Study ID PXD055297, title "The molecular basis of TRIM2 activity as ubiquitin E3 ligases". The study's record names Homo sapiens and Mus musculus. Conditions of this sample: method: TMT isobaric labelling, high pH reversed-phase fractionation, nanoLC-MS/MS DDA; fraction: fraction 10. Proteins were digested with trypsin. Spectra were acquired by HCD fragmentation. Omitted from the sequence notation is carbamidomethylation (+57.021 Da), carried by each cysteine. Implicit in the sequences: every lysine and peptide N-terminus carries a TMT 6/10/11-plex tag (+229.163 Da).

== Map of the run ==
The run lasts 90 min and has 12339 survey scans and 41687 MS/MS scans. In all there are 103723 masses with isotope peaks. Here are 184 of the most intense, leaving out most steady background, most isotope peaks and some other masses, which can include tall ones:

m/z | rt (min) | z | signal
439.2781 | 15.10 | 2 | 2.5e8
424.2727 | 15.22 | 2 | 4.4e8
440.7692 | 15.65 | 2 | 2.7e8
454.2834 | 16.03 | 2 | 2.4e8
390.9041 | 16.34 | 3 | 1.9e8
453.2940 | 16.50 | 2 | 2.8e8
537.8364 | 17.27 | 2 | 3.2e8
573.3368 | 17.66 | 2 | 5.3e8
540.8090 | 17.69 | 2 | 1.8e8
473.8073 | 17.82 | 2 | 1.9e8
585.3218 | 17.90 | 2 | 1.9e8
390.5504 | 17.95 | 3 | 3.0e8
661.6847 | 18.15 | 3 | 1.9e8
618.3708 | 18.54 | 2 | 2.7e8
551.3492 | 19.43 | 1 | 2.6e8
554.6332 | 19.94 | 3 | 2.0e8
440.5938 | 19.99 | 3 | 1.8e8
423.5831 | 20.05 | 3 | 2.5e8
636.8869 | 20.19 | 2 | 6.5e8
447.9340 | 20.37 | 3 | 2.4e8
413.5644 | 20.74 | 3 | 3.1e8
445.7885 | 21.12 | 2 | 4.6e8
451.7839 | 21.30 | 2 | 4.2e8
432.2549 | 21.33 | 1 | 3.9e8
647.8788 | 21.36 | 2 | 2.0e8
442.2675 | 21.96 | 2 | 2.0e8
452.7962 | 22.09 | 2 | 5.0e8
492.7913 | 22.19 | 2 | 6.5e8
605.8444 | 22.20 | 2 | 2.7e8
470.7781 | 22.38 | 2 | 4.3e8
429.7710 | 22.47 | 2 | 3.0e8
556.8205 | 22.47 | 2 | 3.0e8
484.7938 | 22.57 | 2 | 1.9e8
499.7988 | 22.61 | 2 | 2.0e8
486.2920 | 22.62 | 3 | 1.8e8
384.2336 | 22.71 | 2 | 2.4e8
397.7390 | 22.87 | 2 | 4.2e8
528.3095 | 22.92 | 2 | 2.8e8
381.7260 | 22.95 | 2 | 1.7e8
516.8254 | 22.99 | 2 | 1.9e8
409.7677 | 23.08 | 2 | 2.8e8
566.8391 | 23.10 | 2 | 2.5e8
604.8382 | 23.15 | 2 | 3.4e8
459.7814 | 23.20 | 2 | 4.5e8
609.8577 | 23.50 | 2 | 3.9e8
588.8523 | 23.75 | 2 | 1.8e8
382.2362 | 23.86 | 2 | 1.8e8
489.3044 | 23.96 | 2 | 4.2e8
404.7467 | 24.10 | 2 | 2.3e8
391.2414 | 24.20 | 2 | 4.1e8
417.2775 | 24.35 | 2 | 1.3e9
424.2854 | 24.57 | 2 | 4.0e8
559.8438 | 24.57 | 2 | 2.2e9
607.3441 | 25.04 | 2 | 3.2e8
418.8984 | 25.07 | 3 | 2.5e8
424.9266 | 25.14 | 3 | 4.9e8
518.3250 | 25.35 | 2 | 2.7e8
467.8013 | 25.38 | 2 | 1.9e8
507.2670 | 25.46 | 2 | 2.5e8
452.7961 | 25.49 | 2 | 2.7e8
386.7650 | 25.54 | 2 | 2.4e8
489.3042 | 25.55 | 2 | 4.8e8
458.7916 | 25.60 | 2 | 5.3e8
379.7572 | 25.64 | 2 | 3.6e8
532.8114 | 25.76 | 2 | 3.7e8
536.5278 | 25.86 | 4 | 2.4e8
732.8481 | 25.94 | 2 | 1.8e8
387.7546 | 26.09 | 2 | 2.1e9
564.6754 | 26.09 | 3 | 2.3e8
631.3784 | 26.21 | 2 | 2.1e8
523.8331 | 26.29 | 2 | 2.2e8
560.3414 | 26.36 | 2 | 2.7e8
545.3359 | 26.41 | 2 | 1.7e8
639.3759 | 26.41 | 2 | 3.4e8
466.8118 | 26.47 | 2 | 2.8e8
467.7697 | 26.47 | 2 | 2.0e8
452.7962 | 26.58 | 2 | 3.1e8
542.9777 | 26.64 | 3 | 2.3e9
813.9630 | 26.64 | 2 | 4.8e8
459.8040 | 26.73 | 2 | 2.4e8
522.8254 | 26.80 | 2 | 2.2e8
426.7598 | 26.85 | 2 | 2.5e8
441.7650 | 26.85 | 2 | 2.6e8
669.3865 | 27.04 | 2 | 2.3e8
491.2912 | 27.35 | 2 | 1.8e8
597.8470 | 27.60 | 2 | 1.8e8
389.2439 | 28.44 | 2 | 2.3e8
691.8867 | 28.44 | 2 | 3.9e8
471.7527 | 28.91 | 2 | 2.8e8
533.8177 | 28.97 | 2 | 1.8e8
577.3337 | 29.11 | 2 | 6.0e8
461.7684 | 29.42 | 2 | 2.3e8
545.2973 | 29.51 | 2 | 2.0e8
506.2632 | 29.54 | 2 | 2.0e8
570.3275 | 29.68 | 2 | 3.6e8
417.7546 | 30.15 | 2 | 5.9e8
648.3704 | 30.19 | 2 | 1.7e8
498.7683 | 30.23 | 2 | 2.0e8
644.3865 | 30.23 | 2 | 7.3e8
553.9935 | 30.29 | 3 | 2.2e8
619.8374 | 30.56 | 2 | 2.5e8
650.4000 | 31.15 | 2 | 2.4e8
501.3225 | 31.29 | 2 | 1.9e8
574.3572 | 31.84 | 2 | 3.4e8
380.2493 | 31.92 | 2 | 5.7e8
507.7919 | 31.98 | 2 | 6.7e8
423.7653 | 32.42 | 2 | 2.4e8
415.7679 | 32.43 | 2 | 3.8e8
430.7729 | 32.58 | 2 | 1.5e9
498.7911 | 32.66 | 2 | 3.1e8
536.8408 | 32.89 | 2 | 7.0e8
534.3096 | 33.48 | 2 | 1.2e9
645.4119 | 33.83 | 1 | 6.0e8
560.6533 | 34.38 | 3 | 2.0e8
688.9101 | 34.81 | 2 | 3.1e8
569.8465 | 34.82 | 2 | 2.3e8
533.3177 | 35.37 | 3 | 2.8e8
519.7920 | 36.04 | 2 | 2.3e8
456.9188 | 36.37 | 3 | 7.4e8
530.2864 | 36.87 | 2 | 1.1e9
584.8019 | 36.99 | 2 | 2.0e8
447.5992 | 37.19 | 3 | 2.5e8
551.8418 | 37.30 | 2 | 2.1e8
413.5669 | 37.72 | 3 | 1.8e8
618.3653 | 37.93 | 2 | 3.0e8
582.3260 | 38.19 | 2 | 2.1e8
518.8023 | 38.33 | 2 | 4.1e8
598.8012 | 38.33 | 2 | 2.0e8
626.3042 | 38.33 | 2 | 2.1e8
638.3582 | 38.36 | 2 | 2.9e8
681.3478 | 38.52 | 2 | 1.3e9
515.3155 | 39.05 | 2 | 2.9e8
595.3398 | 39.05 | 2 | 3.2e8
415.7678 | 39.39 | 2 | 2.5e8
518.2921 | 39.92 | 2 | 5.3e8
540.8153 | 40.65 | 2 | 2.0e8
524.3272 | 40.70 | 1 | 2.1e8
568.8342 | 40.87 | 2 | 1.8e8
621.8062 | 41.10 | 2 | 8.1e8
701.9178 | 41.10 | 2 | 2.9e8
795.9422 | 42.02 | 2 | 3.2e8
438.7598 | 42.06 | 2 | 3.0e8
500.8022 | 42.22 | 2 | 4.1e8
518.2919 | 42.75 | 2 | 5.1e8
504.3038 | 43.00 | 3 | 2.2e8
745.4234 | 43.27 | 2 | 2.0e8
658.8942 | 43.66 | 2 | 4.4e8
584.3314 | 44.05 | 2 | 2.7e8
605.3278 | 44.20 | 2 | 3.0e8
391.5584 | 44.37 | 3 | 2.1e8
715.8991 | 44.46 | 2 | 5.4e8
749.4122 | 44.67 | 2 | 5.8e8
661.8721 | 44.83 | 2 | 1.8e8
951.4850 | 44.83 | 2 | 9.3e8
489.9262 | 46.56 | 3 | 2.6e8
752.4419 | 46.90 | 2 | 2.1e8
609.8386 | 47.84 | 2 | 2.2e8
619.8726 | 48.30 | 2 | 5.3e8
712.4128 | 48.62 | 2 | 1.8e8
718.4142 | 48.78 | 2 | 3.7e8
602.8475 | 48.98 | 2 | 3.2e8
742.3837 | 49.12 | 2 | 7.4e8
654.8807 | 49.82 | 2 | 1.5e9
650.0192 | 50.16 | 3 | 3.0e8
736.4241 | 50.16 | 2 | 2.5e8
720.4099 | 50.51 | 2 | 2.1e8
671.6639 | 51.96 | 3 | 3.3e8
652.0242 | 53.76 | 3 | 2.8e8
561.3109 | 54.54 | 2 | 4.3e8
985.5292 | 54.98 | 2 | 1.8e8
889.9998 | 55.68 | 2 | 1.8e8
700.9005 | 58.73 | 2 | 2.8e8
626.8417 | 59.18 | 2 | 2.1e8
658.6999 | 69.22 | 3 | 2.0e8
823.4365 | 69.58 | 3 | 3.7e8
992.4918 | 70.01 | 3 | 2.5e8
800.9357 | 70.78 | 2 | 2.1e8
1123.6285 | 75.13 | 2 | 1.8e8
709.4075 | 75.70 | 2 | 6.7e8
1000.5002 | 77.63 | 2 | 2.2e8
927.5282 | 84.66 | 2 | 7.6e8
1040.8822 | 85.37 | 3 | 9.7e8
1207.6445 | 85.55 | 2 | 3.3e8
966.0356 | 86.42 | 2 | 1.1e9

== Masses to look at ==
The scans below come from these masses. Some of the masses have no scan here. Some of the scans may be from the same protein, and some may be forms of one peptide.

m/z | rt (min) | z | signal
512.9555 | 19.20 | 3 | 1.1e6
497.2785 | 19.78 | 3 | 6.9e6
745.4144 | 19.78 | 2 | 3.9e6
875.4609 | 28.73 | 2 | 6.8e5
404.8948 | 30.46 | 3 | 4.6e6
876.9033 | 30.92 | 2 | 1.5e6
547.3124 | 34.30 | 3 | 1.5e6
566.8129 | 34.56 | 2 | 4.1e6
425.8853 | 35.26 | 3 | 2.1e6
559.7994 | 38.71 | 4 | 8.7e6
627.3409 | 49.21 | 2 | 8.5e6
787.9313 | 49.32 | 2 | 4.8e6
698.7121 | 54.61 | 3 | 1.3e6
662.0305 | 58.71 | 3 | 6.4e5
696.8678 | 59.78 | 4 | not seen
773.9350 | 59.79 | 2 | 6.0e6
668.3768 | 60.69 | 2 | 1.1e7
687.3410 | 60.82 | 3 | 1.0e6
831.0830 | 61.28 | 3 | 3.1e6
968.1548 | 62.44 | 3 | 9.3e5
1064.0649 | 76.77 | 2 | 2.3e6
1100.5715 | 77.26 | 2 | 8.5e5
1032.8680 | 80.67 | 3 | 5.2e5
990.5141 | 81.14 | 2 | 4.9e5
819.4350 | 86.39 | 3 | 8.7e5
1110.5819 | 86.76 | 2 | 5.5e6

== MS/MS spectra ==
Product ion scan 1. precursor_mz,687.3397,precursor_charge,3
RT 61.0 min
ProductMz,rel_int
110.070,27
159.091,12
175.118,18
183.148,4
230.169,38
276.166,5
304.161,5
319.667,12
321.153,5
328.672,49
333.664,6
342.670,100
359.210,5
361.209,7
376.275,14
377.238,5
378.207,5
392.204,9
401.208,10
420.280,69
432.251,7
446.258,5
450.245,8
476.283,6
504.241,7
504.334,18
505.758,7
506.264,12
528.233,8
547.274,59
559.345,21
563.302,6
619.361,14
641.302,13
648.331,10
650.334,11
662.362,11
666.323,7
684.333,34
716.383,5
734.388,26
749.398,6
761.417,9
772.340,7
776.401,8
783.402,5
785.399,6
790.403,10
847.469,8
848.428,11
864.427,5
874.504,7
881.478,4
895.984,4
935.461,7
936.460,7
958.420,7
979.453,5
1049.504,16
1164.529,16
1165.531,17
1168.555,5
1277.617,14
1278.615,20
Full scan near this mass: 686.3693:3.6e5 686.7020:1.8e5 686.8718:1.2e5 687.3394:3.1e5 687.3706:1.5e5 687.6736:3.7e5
Peptide: MAN[Deamidated]HVLDNSGEWSLTR
Estimated probability: 0.99
Lower-ranked matches: none
Labelled peaks: 110.07 Imm-H, 159.09 Imm-W, 175.12 y1, 230.17 cleaved tag, 276.17 y2, 333.66 b4-H2O++, 342.67 b4++, 361.21 b1, 392.20 b5++, 432.25 b2, 476.28 y4, 506.26 b7++, 547.27 b3, 662.36 y5, 666.32 b4-H2O, 684.33 b4, 783.40 b5, 848.43 y7, 935.46 y8, 936.46 y8 M+1, 1049.50 y9, 1164.53 y10, 1165.53 y10 M+1, 1277.62 y11, 1278.62 y11 M+1

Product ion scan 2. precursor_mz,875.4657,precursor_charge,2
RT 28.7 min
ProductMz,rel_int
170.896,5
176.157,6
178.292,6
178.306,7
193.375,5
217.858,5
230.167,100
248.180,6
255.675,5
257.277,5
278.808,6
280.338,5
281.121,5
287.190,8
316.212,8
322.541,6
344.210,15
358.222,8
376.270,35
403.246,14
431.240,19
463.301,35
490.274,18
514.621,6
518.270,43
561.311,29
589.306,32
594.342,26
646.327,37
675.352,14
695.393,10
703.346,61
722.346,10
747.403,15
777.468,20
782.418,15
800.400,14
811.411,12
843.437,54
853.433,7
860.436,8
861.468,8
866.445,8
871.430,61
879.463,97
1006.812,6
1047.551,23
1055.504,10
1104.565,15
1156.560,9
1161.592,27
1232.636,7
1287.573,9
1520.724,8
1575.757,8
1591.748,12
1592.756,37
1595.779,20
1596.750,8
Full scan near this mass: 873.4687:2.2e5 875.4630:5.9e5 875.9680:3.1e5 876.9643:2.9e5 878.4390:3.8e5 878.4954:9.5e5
Peptide: GGSSAGGPAPSTMSK
Estimated probability: 0.99
Lower-ranked matches: none
Labelled peaks: 230.17 cleaved tag, 287.19 b1, 316.21 a2, 344.21 b2, 376.27 y1, 403.25 a3, 431.24 b3, 463.30 y2, 490.27 a4, 518.27 b4, 561.31 a5, 589.31 b5, 594.34 y3, 646.33 b6, 675.35 a7, 695.39 y4, 703.35 b7, 782.42 y5, 800.40 b8, 843.44 a9, 853.43 b9-H2O, 861.47 y6-H2O, 866.45 p-H2O++, 871.43 b9, 879.46 y6, 1047.55 y8, 1104.57 y9, 1156.56 b12, 1161.59 y10, 1232.64 y11

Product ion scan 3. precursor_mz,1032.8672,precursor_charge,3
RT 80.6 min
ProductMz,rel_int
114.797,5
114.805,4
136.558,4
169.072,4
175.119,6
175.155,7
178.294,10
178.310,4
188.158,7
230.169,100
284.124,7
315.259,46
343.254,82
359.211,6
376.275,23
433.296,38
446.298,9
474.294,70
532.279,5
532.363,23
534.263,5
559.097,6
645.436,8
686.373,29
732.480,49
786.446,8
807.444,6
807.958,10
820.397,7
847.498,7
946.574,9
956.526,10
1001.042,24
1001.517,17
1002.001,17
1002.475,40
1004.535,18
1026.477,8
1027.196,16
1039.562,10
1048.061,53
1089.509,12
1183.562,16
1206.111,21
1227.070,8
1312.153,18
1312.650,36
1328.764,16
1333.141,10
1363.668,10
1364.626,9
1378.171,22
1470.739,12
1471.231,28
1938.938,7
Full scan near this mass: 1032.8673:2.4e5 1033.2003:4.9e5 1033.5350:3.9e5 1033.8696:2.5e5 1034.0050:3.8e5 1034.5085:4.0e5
Peptide: IMPDSNDSPPAEREPGEVVDSLVGK
Estimated probability: 0.99
Lower-ranked matches: none
Labelled peaks: 230.17 cleaved tag, 284.12 internal-EPG, 315.26 a1, 343.25 b1, 376.28 y1, 433.30 y2, 446.30 a2, 474.29 b2, 532.36 y3, 686.37 b4, 732.48 y5, 820.40 b13++, 847.50 y6, 946.57 y7, 1002.48 b7, 1026.48 b17++, 1027.20 p-NH3+++, 1048.06 y18++, 1089.51 b8, 1206.11 y21++, 1312.15 y23++, 1312.65 y23++ M+1, 1328.76 y11

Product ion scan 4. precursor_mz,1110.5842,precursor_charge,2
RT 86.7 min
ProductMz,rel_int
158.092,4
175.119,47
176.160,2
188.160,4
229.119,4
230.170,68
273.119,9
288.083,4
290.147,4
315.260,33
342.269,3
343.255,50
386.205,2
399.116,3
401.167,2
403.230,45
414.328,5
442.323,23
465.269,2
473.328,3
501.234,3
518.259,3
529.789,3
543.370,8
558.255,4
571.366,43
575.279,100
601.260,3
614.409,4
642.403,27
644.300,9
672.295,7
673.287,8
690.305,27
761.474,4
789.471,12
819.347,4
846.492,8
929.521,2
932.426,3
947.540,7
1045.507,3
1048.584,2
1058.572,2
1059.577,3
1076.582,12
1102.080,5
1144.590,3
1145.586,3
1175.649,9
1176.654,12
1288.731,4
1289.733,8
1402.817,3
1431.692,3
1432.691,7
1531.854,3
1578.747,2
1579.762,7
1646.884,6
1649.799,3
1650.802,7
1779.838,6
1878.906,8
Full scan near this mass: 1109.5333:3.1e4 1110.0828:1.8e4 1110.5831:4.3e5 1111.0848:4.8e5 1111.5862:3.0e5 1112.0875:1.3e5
Peptide: IVEAFGTEVLLEN[Deamidated]GDIDR
Estimated probability: 0.99
Lower-ranked matches: none
Labelled peaks: 158.09 y1-NH3, 175.12 y1, 229.12 internal-VE, 230.17 cleaved tag, 273.12 y2-NH3, 288.08 internal-N[Deamidated]GD, 290.15 y2, 315.26 a1, 343.26 b1, 386.21 y3-NH3, 401.17 internal-N[Deamidated]GDI, 403.23 y3, 414.33 a2, 442.32 b2, 501.23 y4-NH3, 518.26 y4, 543.37 a3, 558.26 y5-NH3, 571.37 b3, 575.28 y5, 614.41 a4, 642.40 b4, 672.30 y6-H2O, 690.31 y6, 761.47 a5, 789.47 b5, 819.35 y7, 846.49 b6, 929.52 b7-H2O, 932.43 y8, 947.54 b7, 1045.51 y9, 1048.58 a8, 1058.57 b8-H2O, 1059.58 b8-H2O M+1, 1076.58 b8, 1102.08 p-NH3++, 1144.59 y10, 1145.59 y10 M+1, 1175.65 b9, 1176.65 b9 M+1, 1288.73 b10, 1431.69 y13, 1649.80 y15

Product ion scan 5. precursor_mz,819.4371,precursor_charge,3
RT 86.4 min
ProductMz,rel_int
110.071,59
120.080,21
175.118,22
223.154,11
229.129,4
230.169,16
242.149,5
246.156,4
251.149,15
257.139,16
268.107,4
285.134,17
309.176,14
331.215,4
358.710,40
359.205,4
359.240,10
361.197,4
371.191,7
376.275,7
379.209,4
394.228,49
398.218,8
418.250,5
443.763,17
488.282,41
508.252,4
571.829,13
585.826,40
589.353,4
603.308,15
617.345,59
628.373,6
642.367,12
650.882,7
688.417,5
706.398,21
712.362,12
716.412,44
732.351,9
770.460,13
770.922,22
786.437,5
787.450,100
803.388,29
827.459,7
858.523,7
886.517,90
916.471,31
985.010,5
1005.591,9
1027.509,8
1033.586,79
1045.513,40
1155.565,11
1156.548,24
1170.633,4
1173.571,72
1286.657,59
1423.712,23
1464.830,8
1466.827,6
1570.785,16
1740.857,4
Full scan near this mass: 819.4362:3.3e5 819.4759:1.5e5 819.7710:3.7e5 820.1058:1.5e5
Peptide: TSAQVAVFHLQEIAEDELAR
Estimated probability: 0.99
Lower-ranked matches: none
Labelled peaks: 110.07 Imm-H, 120.08 Imm-F, 175.12 y1, 223.15 internal-HL-CO, 229.13 y2-NH3, 230.17 cleaved tag, 242.15 internal-LQ, 246.16 y2, 251.15 internal-HL, 257.14 internal-FH-CO, 285.13 internal-FH, 331.22 b1, 359.24 y3, 371.19 internal-LQE, 379.21 internal-HLQ, 398.22 internal-FHL, 418.25 b2, 488.28 y4, 508.25 internal-HLQE, 585.83 b9++, 589.35 a4, 603.31 y5, 617.35 b4, 642.37 b10++, 688.42 a5, 706.40 b11++, 712.36 y12++, 716.41 b5, 732.35 y6, 770.92 b12++, 787.45 b6, 803.39 y7, 827.46 b13++, 858.52 a7, 886.52 b7, 916.47 y8, 985.01 b16++, 1005.59 a8, 1027.51 y9-H2O, 1033.59 b8, 1045.51 y9, 1155.57 y10-H2O, 1156.55 y10-NH3, 1173.57 y10, 1286.66 y11, 1423.71 y12, 1570.79 y13

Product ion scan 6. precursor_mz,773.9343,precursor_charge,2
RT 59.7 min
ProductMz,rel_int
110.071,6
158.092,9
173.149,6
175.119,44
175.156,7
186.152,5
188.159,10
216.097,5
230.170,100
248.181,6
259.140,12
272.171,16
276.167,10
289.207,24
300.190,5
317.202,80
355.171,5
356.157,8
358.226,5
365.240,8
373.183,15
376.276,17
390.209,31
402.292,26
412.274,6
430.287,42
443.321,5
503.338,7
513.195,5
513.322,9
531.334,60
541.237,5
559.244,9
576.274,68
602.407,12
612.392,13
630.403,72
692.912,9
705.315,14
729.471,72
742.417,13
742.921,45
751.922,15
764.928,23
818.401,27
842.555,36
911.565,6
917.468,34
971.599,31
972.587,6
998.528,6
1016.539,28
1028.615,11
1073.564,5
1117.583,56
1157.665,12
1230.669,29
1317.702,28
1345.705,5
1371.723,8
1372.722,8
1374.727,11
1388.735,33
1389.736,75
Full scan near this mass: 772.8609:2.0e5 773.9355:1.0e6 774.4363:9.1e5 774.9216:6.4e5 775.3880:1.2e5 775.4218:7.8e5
Peptide: SITVVLEGENTR
Estimated probability: 0.99
Lower-ranked matches: none
Labelled peaks: 158.09 y1-NH3, 175.12 y1, 216.10 internal-NT, 230.17 cleaved tag, 259.14 y2-NH3, 276.17 y2, 289.21 a1, 300.19 internal-TVV, 317.20 b1, 373.18 y3-NH3, 390.21 y3, 402.29 a2, 412.27 b2-H2O, 430.29 b2, 503.34 a3, 513.32 b3-H2O, 531.33 b3, 559.24 y5-NH3, 576.27 y5, 602.41 a4, 612.39 b4-H2O, 630.40 b4, 705.32 y6, 729.47 b5, 764.93 p-H2O++, 818.40 y7, 842.56 b6, 917.47 y8, 971.60 b7, 998.53 y9-H2O, 1016.54 y9, 1028.62 b8, 1117.58 y10, 1157.67 b9, 1230.67 y11

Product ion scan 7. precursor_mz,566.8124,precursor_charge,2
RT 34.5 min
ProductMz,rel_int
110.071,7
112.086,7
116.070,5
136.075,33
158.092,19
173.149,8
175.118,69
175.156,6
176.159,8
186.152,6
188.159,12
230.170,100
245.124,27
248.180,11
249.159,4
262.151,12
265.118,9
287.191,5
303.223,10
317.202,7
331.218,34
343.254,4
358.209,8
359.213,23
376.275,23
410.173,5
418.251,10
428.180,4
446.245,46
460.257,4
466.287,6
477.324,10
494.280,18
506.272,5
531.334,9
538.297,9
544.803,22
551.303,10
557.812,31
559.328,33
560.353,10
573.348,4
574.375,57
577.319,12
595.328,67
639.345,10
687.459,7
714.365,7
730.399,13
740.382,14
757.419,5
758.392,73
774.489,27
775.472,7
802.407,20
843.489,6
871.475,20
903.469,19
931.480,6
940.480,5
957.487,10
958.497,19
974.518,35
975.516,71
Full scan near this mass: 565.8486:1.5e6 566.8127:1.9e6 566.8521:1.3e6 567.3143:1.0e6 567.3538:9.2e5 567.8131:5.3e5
Peptide: TYTYISR
Estimated probability: 0.99
Lower-ranked matches: none
Labelled peaks: 112.09 Imm-R-NH3, 136.08 Imm-Y, 158.09 y1-NH3, 175.12 y1, 230.17 cleaved tag, 245.12 y2-NH3, 262.15 y2, 265.12 internal-YT, 303.22 a1, 331.22 b1, 358.21 y3-NH3, 410.17 internal-YTY-H2O, 428.18 internal-YTY, 466.29 a2, 494.28 b2, 538.30 y4, 557.81 p-H2O++, 577.32 b3-H2O, 595.33 b3, 639.35 y5, 730.40 a4, 740.38 b4-H2O, 758.39 b4, 802.41 y6, 871.48 b5

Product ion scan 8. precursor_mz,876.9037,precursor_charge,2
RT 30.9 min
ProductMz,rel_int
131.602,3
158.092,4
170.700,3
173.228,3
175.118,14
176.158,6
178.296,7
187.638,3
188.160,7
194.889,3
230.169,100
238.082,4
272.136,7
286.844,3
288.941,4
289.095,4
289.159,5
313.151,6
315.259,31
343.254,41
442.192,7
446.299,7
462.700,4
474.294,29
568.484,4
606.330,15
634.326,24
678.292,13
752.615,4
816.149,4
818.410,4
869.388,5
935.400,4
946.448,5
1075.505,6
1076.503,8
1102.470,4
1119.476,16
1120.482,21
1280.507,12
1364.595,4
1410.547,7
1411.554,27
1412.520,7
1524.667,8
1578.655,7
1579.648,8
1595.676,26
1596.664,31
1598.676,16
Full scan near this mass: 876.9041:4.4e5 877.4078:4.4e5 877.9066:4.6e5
Peptide: IMCPSQECQTNR
Estimated probability: 0.99
Lower-ranked matches: none
Labelled peaks: 158.09 y1-NH3, 175.12 y1, 230.17 cleaved tag, 272.14 y2-NH3, 289.16 y2, 313.15 internal-PSQ, 315.26 a1, 343.25 b1, 442.19 internal-PSQE, 446.30 a2, 474.29 b2, 606.33 a3, 634.33 b3, 678.29 y5, 818.41 b5, 935.40 y7, 946.45 b6, 1075.51 b7, 1076.50 b7 M+1, 1102.47 y9-NH3, 1119.48 y9, 1120.48 y9 M+1, 1410.55 y11, 1578.66 b11, 1579.65 b11 M+1

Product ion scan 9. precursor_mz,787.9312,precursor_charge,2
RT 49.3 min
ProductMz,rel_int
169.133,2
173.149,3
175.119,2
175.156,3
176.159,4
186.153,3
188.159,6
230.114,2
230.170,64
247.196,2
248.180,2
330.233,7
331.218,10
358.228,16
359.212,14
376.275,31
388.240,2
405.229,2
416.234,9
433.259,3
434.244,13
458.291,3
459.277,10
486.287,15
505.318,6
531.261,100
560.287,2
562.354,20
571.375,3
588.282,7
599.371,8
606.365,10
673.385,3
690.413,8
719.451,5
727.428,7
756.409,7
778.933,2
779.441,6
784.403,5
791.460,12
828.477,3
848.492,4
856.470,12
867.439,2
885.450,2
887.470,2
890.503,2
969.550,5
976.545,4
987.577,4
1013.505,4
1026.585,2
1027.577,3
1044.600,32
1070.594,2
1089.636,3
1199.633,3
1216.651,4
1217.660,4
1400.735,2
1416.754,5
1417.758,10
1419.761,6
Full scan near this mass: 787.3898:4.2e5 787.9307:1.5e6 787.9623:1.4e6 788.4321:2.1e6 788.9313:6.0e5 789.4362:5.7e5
Peptide: EGN[Deamidated]GPVTQWK
Estimated probability: 0.99
Lower-ranked matches: none
Labelled peaks: 230.11 internal-TQ, 230.17 cleaved tag, 331.22 a1, 359.21 b1, 376.28 y1, 388.24 a2, 416.23 b2, 531.26 b3, 560.29 a4, 562.35 y2, 588.28 b4, 673.39 y3-NH3, 690.41 y3, 756.41 a6, 778.93 p-H2O++, 784.40 b6, 791.46 y4, 867.44 b7-H2O, 885.45 b7, 987.58 y6, 1013.51 b8, 1026.59 y7-H2O, 1027.58 y7-NH3, 1044.60 y7, 1199.63 y9-NH3, 1216.65 y9, 1217.66 y9 M+1

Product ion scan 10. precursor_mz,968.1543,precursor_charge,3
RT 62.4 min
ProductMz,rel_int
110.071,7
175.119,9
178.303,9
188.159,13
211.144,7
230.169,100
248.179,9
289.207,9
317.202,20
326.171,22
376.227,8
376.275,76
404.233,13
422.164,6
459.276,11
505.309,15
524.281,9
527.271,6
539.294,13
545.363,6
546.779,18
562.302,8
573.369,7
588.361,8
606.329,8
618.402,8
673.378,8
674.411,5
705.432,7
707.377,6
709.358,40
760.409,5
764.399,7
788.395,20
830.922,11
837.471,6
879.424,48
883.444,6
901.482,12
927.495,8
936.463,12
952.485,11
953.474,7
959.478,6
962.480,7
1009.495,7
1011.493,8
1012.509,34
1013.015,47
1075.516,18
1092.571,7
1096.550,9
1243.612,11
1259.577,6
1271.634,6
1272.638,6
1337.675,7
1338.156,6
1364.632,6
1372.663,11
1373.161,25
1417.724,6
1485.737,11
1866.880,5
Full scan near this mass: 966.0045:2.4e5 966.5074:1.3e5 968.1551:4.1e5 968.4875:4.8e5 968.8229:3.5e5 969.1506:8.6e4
Peptide: SSTTTGDGRPLDIEFSGSCSLEK
Estimated probability: 0.99
Lower-ranked matches: none
Labelled peaks: 211.14 internal-PL, 230.17 cleaved tag, 289.21 a1, 317.20 b1, 326.17 internal-PLD, 376.28 y1, 404.23 b2, 546.78 b9++, 606.33 b4, 618.40 y3, 705.43 y4, 707.38 b5, 709.36 b12++, 764.40 b6, 879.42 b7, 952.49 y6, 962.48 p-NH3+++, 1012.51 y16++, 1013.02 y16++ M+1, 1075.52 b9-NH3, 1096.55 y8, 1243.61 y9, 1372.66 y10, 1417.72 b12, 1485.74 y11

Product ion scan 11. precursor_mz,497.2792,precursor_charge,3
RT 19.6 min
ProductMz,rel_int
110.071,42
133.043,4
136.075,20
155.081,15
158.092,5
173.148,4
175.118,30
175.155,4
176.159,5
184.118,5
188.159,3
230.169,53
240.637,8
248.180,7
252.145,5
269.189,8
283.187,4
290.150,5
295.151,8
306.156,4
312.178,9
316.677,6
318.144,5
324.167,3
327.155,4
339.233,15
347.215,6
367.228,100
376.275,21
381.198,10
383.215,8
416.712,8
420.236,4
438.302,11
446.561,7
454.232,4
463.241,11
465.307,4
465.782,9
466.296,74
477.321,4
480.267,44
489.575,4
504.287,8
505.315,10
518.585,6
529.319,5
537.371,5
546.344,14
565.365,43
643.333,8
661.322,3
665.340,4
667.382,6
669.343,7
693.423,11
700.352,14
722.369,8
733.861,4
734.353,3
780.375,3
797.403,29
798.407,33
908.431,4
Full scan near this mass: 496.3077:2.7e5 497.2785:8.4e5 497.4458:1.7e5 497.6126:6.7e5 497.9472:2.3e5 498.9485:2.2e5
Peptide: HVVQPGYPAHR
Estimated probability: 0.99
Lower-ranked matches: none
Labelled peaks: 110.07 Imm-H, 136.08 Imm-Y, 155.08 internal-PG, 158.09 y1-NH3, 175.12 y1, 184.12 b1++, 230.17 cleaved tag, 240.64 y4++, 283.19 b3++, 295.15 y2-NH3, 306.16 internal-PAH, 312.18 y2, 318.14 internal-PGY, 339.23 a1, 347.22 b4++, 367.23 b1, 383.22 y3, 438.30 a2, 466.30 b2, 480.27 y4, 537.37 a3, 565.37 b3, 643.33 y5, 693.42 b4, 700.35 y6, 780.38 y7-NH3, 797.40 y7, 908.43 y8-NH3

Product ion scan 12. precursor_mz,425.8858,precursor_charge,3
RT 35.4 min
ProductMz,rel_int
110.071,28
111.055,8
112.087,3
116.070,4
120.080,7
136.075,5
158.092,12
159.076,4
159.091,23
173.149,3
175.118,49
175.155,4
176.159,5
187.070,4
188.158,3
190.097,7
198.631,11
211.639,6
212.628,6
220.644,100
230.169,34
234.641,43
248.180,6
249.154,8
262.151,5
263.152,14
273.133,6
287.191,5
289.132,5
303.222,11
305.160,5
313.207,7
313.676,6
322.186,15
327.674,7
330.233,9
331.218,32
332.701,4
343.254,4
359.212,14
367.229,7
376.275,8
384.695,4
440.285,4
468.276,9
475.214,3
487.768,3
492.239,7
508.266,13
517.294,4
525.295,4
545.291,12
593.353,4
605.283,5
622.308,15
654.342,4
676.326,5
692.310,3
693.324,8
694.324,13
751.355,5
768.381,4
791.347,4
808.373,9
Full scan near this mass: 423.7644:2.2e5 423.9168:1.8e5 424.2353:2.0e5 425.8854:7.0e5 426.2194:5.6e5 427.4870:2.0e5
Peptide: THGENWFR
Estimated probability: 0.99
Lower-ranked matches: none
Labelled peaks: 110.07 Imm-H, 112.09 Imm-R-NH3, 120.08 Imm-F, 158.09 y1-NH3, 159.08 internal-GE-CO, 159.09 Imm-W, 175.12 y1, 187.07 internal-GE, 230.17 cleaved tag, 234.64 b2++, 263.15 b3++, 303.22 a1, 305.16 y2-NH3, 322.19 y2, 327.67 b4++, 331.22 b1, 384.70 b5++, 440.29 a2, 468.28 b2, 508.27 y3, 525.30 b3, 605.28 y4-NH3, 622.31 y4, 654.34 b4, 751.36 y5, 768.38 b5, 791.35 y6-NH3, 808.37 y6

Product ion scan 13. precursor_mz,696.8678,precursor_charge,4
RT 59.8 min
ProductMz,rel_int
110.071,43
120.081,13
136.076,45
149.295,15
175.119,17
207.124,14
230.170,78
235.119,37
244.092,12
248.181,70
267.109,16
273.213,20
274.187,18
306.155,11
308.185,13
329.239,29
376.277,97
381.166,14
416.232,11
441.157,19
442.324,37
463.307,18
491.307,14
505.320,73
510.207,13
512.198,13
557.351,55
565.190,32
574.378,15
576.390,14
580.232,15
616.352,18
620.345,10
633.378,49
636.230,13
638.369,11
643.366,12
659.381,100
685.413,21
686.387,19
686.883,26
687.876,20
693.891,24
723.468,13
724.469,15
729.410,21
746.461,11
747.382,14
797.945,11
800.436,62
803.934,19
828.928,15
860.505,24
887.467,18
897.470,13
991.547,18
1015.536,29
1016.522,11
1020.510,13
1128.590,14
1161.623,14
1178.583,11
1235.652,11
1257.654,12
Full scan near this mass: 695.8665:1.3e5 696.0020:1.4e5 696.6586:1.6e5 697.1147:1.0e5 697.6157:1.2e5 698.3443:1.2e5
Peptide: VLDQDSQYIVHEHMNIQEK
Estimated probability: 0.99
Lower-ranked matches: none
Labelled peaks: 110.07 Imm-H, 136.08 Imm-Y, 230.17 cleaved tag, 244.09 internal-DQ, 267.11 internal-HE, 308.19 y3-H2O++, 329.24 b1, 376.28 y1, 442.32 b2, 505.32 y2, 557.35 b3, 616.35 y3-NH3, 633.38 y3, 685.41 b4, 746.46 y4, 800.44 b5, 803.93 y11++, 828.93 b12++, 860.51 y5, 887.47 b6, 991.55 y6, 1015.54 b7, 1178.58 b8, 1257.65 y8

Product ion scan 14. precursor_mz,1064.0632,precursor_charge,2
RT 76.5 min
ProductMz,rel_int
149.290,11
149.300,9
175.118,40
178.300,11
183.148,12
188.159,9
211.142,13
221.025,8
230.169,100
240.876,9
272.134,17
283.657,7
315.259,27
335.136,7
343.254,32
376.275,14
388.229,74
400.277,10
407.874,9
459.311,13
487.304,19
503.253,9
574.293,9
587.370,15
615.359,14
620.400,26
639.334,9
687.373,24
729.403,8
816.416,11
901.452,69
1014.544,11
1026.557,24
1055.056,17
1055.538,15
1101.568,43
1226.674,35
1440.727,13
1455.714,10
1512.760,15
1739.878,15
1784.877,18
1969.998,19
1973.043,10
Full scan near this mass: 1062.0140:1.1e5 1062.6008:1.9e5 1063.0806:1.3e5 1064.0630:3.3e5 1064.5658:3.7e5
Peptide: LGSQGGGDLSPLELADVNR
Estimated probability: 0.99
Lower-ranked matches: none
Labelled peaks: 175.12 y1, 183.15 internal-PL-CO, 211.14 internal-PL, 230.17 cleaved tag, 272.13 y2-NH3, 315.26 a1, 343.25 b1, 388.23 y3, 400.28 b2, 459.31 a3, 487.30 b3, 503.25 y4, 574.29 y5, 587.37 a4, 615.36 b4, 639.33 internal-PLELAD, 687.37 y6, 729.40 b6, 816.42 y7, 901.45 b8, 1014.54 b9, 1026.56 y9, 1055.06 p-H2O++, 1055.54 p-NH3++, 1101.57 b10, 1226.67 y11, 1440.73 b13, 1455.71 y14, 1512.76 y15, 1739.88 b16, 1784.88 y18

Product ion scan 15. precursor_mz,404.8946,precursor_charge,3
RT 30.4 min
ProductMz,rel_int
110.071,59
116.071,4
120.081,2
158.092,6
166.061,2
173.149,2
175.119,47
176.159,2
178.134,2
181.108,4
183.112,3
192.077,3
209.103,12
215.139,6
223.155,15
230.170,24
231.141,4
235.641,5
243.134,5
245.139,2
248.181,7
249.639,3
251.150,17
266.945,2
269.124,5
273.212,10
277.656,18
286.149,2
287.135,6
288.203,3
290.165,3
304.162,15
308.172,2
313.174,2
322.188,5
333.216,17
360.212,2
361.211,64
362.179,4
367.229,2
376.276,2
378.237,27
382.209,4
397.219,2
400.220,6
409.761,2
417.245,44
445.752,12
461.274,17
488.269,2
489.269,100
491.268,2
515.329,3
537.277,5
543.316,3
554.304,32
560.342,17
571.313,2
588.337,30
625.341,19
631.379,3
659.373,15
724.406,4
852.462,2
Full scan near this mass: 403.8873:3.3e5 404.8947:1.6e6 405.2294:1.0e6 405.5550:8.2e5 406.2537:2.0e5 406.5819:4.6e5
Peptide: MQVAHLER
Estimated probability: 0.99
Lower-ranked matches: none
Labelled peaks: 110.07 Imm-H, 158.09 y1-NH3, 175.12 y1, 181.11 internal-AH-CO, 209.10 internal-AH, 215.14 internal-LE-CO, 223.16 internal-HL-CO, 230.17 cleaved tag, 243.13 internal-LE, 251.15 internal-HL, 277.66 y4++, 286.15 y2-H2O, 287.14 y2-NH3, 304.16 y2, 308.17 internal-VAH, 313.17 y5++, 322.19 internal-AHL, 333.22 a1, 361.21 b1, 400.22 y3-NH3, 417.25 y3, 461.27 a2, 489.27 b2, 537.28 y4-NH3, 554.30 y4, 560.34 a3, 571.31 b3-NH3, 588.34 b3, 625.34 y5, 631.38 a4, 659.37 b4, 724.41 y6, 852.46 y7

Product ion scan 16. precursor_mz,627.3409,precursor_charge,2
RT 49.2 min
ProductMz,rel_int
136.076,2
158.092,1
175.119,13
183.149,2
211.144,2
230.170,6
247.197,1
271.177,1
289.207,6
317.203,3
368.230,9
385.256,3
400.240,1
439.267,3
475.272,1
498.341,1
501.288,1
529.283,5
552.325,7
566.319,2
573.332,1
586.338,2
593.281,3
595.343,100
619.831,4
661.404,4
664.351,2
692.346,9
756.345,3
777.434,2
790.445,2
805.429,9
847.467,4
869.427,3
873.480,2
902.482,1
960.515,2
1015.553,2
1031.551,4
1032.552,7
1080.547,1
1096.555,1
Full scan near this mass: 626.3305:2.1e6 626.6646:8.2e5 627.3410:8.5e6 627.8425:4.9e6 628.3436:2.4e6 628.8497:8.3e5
Peptide: SM[Oxidation]EYLPLR
Estimated probability: 0.99
Lower-ranked matches: none
Labelled peaks: 136.08 Imm-Y, 158.09 y1-NH3, 175.12 y1, 230.17 cleaved tag, 271.18 y2-NH3, 289.21 a1, 317.20 b1, 368.23 y3-NH3, 385.26 y3, 400.24 b2-CH4SO, 498.34 y4, 529.28 b3-CH4SO, 593.28 b3, 595.34 p-CH4SO++, 661.40 y5, 692.35 b4-CH4SO, 756.35 b4, 790.45 y6, 805.43 b5-CH4SO, 869.43 b5, 873.48 y7-CH4SO, 902.48 b6-CH4SO

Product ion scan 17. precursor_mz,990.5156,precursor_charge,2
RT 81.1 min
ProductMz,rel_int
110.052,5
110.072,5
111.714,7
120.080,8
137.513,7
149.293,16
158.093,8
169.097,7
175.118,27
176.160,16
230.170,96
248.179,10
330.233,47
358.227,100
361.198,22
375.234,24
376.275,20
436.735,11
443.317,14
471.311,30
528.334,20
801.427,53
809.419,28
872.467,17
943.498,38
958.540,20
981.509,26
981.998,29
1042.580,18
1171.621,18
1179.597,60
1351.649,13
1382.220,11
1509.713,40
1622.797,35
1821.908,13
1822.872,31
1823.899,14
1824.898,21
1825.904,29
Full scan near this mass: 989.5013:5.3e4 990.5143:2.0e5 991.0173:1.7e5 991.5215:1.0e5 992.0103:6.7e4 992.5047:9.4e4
Peptide: QIGTGDAAVEAFSELSR
Estimated probability: 0.99
Lower-ranked matches: none
Labelled peaks: 120.08 Imm-F, 158.09 y1-NH3, 175.12 y1, 230.17 cleaved tag, 330.23 a1, 358.23 b1, 375.23 y3, 443.32 a2, 471.31 b2, 528.33 b3, 801.43 b6, 809.42 y7, 872.47 b7, 943.50 b8, 981.51 p-H2O++, 982.00 p-NH3++, 1042.58 b9, 1171.62 b10, 1179.60 y11, 1351.65 y13, 1509.71 y15, 1622.80 y16

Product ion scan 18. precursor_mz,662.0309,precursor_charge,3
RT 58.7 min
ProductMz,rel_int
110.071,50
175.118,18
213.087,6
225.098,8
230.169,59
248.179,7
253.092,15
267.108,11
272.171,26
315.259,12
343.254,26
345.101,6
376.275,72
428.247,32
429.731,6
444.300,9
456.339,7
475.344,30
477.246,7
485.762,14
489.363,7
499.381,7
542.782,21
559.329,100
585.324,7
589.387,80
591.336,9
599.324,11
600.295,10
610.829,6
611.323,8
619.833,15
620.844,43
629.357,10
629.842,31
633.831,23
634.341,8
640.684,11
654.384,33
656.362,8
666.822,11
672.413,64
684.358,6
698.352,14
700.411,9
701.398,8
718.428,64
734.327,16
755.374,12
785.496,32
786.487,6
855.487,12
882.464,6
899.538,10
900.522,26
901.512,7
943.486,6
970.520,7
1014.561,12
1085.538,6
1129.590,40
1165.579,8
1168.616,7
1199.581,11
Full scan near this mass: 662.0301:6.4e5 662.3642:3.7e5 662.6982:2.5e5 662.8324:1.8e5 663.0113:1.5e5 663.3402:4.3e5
Peptide: LTDIIN[Deamidated]NDHENVK
Estimated probability: 0.60
Lower-ranked matches: LTDIINN[Deamidated]DHENVK (0.40)
Same sequence; the site is what is uncertain.
Labelled peaks, taking the likeliest candidate: 110.07 Imm-H, 225.10 internal-DH-CO, 230.17 cleaved tag, 253.09 internal-DH, 267.11 internal-HE, 315.26 a1, 343.25 b1, 345.10 internal-N[Deamidated]ND, 376.28 y1, 428.25 y5++, 444.30 b2, 475.34 y2, 477.25 y6-NH3++, 485.76 y6++, 542.78 y7++, 559.33 b3, 589.39 y3, 600.30 y8++, 633.83 b9++, 672.41 b4, 698.35 b10++, 701.40 y4-NH3, 718.43 y4, 755.37 b11++, 785.50 b5, 855.49 y5, 900.52 b6, 970.52 y6, 1014.56 b7, 1129.59 b8, 1199.58 y8

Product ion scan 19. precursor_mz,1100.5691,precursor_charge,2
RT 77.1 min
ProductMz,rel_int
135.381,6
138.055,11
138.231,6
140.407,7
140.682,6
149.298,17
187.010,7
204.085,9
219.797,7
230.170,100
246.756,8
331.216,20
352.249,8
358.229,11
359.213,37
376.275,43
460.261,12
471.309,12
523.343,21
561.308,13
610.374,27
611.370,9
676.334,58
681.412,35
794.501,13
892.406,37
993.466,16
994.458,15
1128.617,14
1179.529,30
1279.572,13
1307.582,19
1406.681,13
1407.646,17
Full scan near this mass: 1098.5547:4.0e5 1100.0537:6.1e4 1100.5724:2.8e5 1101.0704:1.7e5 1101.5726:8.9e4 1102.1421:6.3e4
Peptide: ETTDTDTADQVIASFK
Estimated probability: 0.99
Lower-ranked matches: none
Labelled peaks: 230.17 cleaved tag, 331.22 a1, 359.21 b1, 376.28 y1, 460.26 b2, 523.34 y2, 561.31 b3, 610.37 y3, 676.33 b4, 681.41 y4, 794.50 y5, 892.41 b6, 993.47 b7, 1179.53 b9, 1307.58 b10

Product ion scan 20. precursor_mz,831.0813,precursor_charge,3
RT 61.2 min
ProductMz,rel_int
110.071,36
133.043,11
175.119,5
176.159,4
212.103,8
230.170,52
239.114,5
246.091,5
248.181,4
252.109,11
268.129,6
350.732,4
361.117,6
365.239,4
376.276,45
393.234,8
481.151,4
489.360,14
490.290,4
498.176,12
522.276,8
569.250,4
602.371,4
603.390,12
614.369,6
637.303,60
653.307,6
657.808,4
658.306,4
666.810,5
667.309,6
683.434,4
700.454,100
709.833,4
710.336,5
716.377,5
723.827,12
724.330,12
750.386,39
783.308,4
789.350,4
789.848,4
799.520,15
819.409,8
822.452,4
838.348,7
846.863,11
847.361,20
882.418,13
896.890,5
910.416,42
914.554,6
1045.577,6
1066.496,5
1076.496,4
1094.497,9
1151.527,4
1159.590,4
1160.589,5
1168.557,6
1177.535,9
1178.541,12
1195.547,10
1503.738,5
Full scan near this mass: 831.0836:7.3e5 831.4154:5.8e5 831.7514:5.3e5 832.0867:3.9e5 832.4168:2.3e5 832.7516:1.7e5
Peptide: YEDICPSTHNMDVPNIK
Estimated probability: 0.99
Lower-ranked matches: none
Labelled peaks: 110.07 Imm-H, 133.04 Imm-C(cam), 212.10 internal-PN, 230.17 cleaved tag, 239.11 internal-TH, 246.09 internal-NM, 252.11 internal-HN, 350.73 y4++, 361.12 internal-NMD, 365.24 a1, 376.28 y1, 393.23 b1, 489.36 y2, 498.18 internal-HNMD, 522.28 b2, 637.30 b3, 657.81 b9-H2O++, 658.31 b9-H2O++ M+1, 666.81 b9++, 667.31 b9++ M+1, 683.43 y4-NH3, 700.45 y4, 723.83 b10++, 724.33 b10++ M+1, 750.39 b4, 789.35 b11++, 789.85 b11++ M+1, 799.52 y5, 838.35 b12-NH3++, 846.86 b12++, 847.36 b12++ M+1, 882.42 a5, 910.42 b5, 914.55 y6, 1076.50 b7-H2O, 1094.50 b7, 1177.54 b8-H2O, 1178.54 b8-H2O M+1, 1195.55 b8

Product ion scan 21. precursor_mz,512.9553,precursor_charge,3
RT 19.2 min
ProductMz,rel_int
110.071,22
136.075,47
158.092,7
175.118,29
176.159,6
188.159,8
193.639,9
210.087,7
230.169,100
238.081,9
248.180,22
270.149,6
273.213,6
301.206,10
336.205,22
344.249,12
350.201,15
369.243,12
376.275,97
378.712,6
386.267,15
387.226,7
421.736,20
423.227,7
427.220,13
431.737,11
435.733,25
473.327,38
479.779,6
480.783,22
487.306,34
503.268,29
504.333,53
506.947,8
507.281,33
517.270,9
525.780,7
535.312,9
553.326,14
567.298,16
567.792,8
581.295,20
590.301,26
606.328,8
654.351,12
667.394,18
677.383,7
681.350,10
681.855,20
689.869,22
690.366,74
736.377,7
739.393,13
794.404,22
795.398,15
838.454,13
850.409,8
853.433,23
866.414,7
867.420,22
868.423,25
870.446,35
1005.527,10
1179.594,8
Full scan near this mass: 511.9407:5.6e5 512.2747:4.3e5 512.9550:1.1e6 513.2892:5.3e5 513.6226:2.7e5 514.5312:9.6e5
Peptide: RPSEGNYQK
Estimated probability: 0.99
Lower-ranked matches: none
Labelled peaks: 136.08 Imm-Y, 193.64 b1++, 230.17 cleaved tag, 350.20 b4++, 376.28 y1, 378.71 b5++, 386.27 b1, 427.22 b6-NH3++, 435.73 b6++, 487.31 y2-NH3, 504.33 y2, 506.95 p-H2O+++, 507.28 p-NH3+++, 517.27 b7++, 553.33 b3-NH3, 567.30 y8-H2O++, 581.30 b8++, 667.39 y3, 739.39 b5-NH3, 838.45 y5, 853.43 b6-NH3

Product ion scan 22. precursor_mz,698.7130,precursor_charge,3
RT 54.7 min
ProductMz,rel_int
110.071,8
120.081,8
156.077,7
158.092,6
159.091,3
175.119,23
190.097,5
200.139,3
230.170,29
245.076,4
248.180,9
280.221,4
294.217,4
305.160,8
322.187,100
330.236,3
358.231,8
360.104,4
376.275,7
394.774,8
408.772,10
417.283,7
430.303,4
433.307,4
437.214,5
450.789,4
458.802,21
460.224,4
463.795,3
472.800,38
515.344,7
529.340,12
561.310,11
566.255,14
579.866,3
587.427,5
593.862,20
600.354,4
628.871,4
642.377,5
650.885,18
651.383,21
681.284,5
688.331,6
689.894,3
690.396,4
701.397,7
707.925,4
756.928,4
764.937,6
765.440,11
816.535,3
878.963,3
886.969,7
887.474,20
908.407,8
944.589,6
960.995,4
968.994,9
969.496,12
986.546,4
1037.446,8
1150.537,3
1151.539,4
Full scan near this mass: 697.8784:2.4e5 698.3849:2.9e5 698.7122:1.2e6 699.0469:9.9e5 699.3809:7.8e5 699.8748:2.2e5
Peptide: KAGTQIENIDEDFR
Estimated probability: 0.99
Lower-ranked matches: none
Labelled peaks: 120.08 Imm-F, 158.09 y1-NH3, 175.12 y1, 230.17 cleaved tag, 245.08 internal-DE, 294.22 b1++, 305.16 y2-NH3, 322.19 y2, 360.10 internal-DED, 408.77 b4++, 437.21 y3, 463.80 b5-H2O++, 472.80 b5++, 529.34 b6++, 566.26 y4, 587.43 b1, 593.86 b7++, 642.38 b8-NH3++, 650.89 b8++, 651.38 b8++ M+1, 681.28 y5, 764.94 b10++, 765.44 b10++ M+1, 816.54 b4, 886.97 b12++, 908.41 y7, 944.59 b5, 1037.45 y8, 1150.54 y9, 1151.54 y9 M+1

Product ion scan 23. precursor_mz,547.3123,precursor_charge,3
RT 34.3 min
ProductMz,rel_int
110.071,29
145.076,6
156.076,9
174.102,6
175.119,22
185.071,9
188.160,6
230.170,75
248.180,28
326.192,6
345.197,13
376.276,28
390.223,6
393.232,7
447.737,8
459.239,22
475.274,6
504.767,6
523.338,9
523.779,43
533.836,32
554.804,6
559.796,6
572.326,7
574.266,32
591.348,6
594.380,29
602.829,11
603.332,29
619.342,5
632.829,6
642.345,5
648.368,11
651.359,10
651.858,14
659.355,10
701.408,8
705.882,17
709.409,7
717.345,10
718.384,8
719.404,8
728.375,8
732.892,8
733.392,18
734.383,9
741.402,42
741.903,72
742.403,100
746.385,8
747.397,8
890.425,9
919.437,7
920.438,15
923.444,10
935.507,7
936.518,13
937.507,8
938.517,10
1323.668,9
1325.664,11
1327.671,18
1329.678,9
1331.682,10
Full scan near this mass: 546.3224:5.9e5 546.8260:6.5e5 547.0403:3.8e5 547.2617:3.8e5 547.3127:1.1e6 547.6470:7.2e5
Peptide: DNDKDAFK
Estimated probability: 0.99
Lower-ranked matches: none
Labelled peaks: 230.17 cleaved tag, 345.20 b1, 376.28 y1, 459.24 b2, 523.34 y2, 523.78 b5++, 533.84 y5++, 574.27 b3, 591.35 y6++, 594.38 y3, 632.83 b7++, 648.37 y7++, 659.36 internal-DKDA, 709.41 y4

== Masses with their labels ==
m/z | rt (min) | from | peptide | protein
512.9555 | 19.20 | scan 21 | RPSEGNYQK | Fbxw11
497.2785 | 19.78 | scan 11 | HVVQPGYPAHR | Dcakd
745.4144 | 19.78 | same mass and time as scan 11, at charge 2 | HVVQPGYPAHR | Dcakd
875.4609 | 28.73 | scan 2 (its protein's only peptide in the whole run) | GGSSAGGPAPSTMSK | Rpia (rests on one peptide)
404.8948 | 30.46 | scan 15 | MQVAHLER | Dhx15
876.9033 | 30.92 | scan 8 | IMCPSQECQTNR | Mcm7
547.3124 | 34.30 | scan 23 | DNDKDAFK | Ahctf1
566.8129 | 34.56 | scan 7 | TYTYISR | Fbxw11 (or a close relative)
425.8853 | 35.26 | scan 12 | THGENWFR | Zfp512b
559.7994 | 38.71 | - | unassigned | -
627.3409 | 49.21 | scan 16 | SM[Oxidation]EYLPLR | Dcakd
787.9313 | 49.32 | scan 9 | EGN[Deamidated]GPVTQWK | Spin1
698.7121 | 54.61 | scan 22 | KAGTQIENIDEDFR | Actn4
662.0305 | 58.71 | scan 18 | LTDIIN[Deamidated]NDHENVK (site uncertain) | Gpd1l
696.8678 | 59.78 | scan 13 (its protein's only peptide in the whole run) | VLDQDSQYIVHEHMNIQEK | Zfp268 (rests on one peptide)
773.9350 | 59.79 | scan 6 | SITVVLEGENTR | Mcm7
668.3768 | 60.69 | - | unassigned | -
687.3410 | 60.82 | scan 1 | MAN[Deamidated]HVLDNSGEWSLTR | Dcakd
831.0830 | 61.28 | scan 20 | YEDICPSTHNMDVPNIK | Eif5a (or a close relative)
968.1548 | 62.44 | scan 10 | SSTTTGDGRPLDIEFSGSCSLEK | Ndufa10
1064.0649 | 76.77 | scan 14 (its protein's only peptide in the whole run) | LGSQGGGDLSPLELADVNR | Fam234b (rests on one peptide)
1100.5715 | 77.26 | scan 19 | ETTDTDTADQVIASFK | Actn4
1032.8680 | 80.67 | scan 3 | IMPDSNDSPPAEREPGEVVDSLVGK | Spin1
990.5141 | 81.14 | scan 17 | QIGTGDAAVEAFSELSR | Ahctf1
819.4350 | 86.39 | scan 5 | TSAQVAVFHLQEIAEDELAR | Zfp512b
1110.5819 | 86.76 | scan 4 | IVEAFGTEVLLEN[Deamidated]GDIDR | Dcakd

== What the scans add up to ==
- Scans 1, 4, 11 and 16: 4 peptides of Dephospho-CoA kinase domain-containing protein (Dcakd, Q8BHC4). These scans cover residues 37-47, 49-66, 171-186 and 199-206 of its 231 residues.
- Scans 3 and 9: 2 peptides of Spindlin-1 (Spin1, Q61142). These scans cover residues 64-73 and 192-216 of its 262 residues.
- Scans 5 and 12: 2 peptides of Zinc finger protein 512B (Zfp512b, B7ZCR6). These scans cover residues 662-681 and 783-790 of its 869 residues.
- Scans 6 and 8: 2 peptides of DNA replication licensing factor MCM7 (Mcm7, Q61881). These scans cover residues 204-215 and 252-263 of its 719 residues.
- Scans 7 and 21: 2 peptides of F-box/WD repeat-containing protein 11 (Fbxw11, Q5SRY7). These scans cover residues 63-71 and 536-542 of its 542 residues. 1 of the peptides could also come from a close relative.
- Scans 17 and 23: 2 peptides of Protein ELYS (Ahctf1, Q8CJF7). These scans cover residues 1368-1375 and 1386-1402 of its 2243 residues.
- Scans 19 and 22: 2 peptides of Alpha-actinin-4 (Actn4, P57780). These scans cover residues 67-80 and 839-854 of its 912 residues.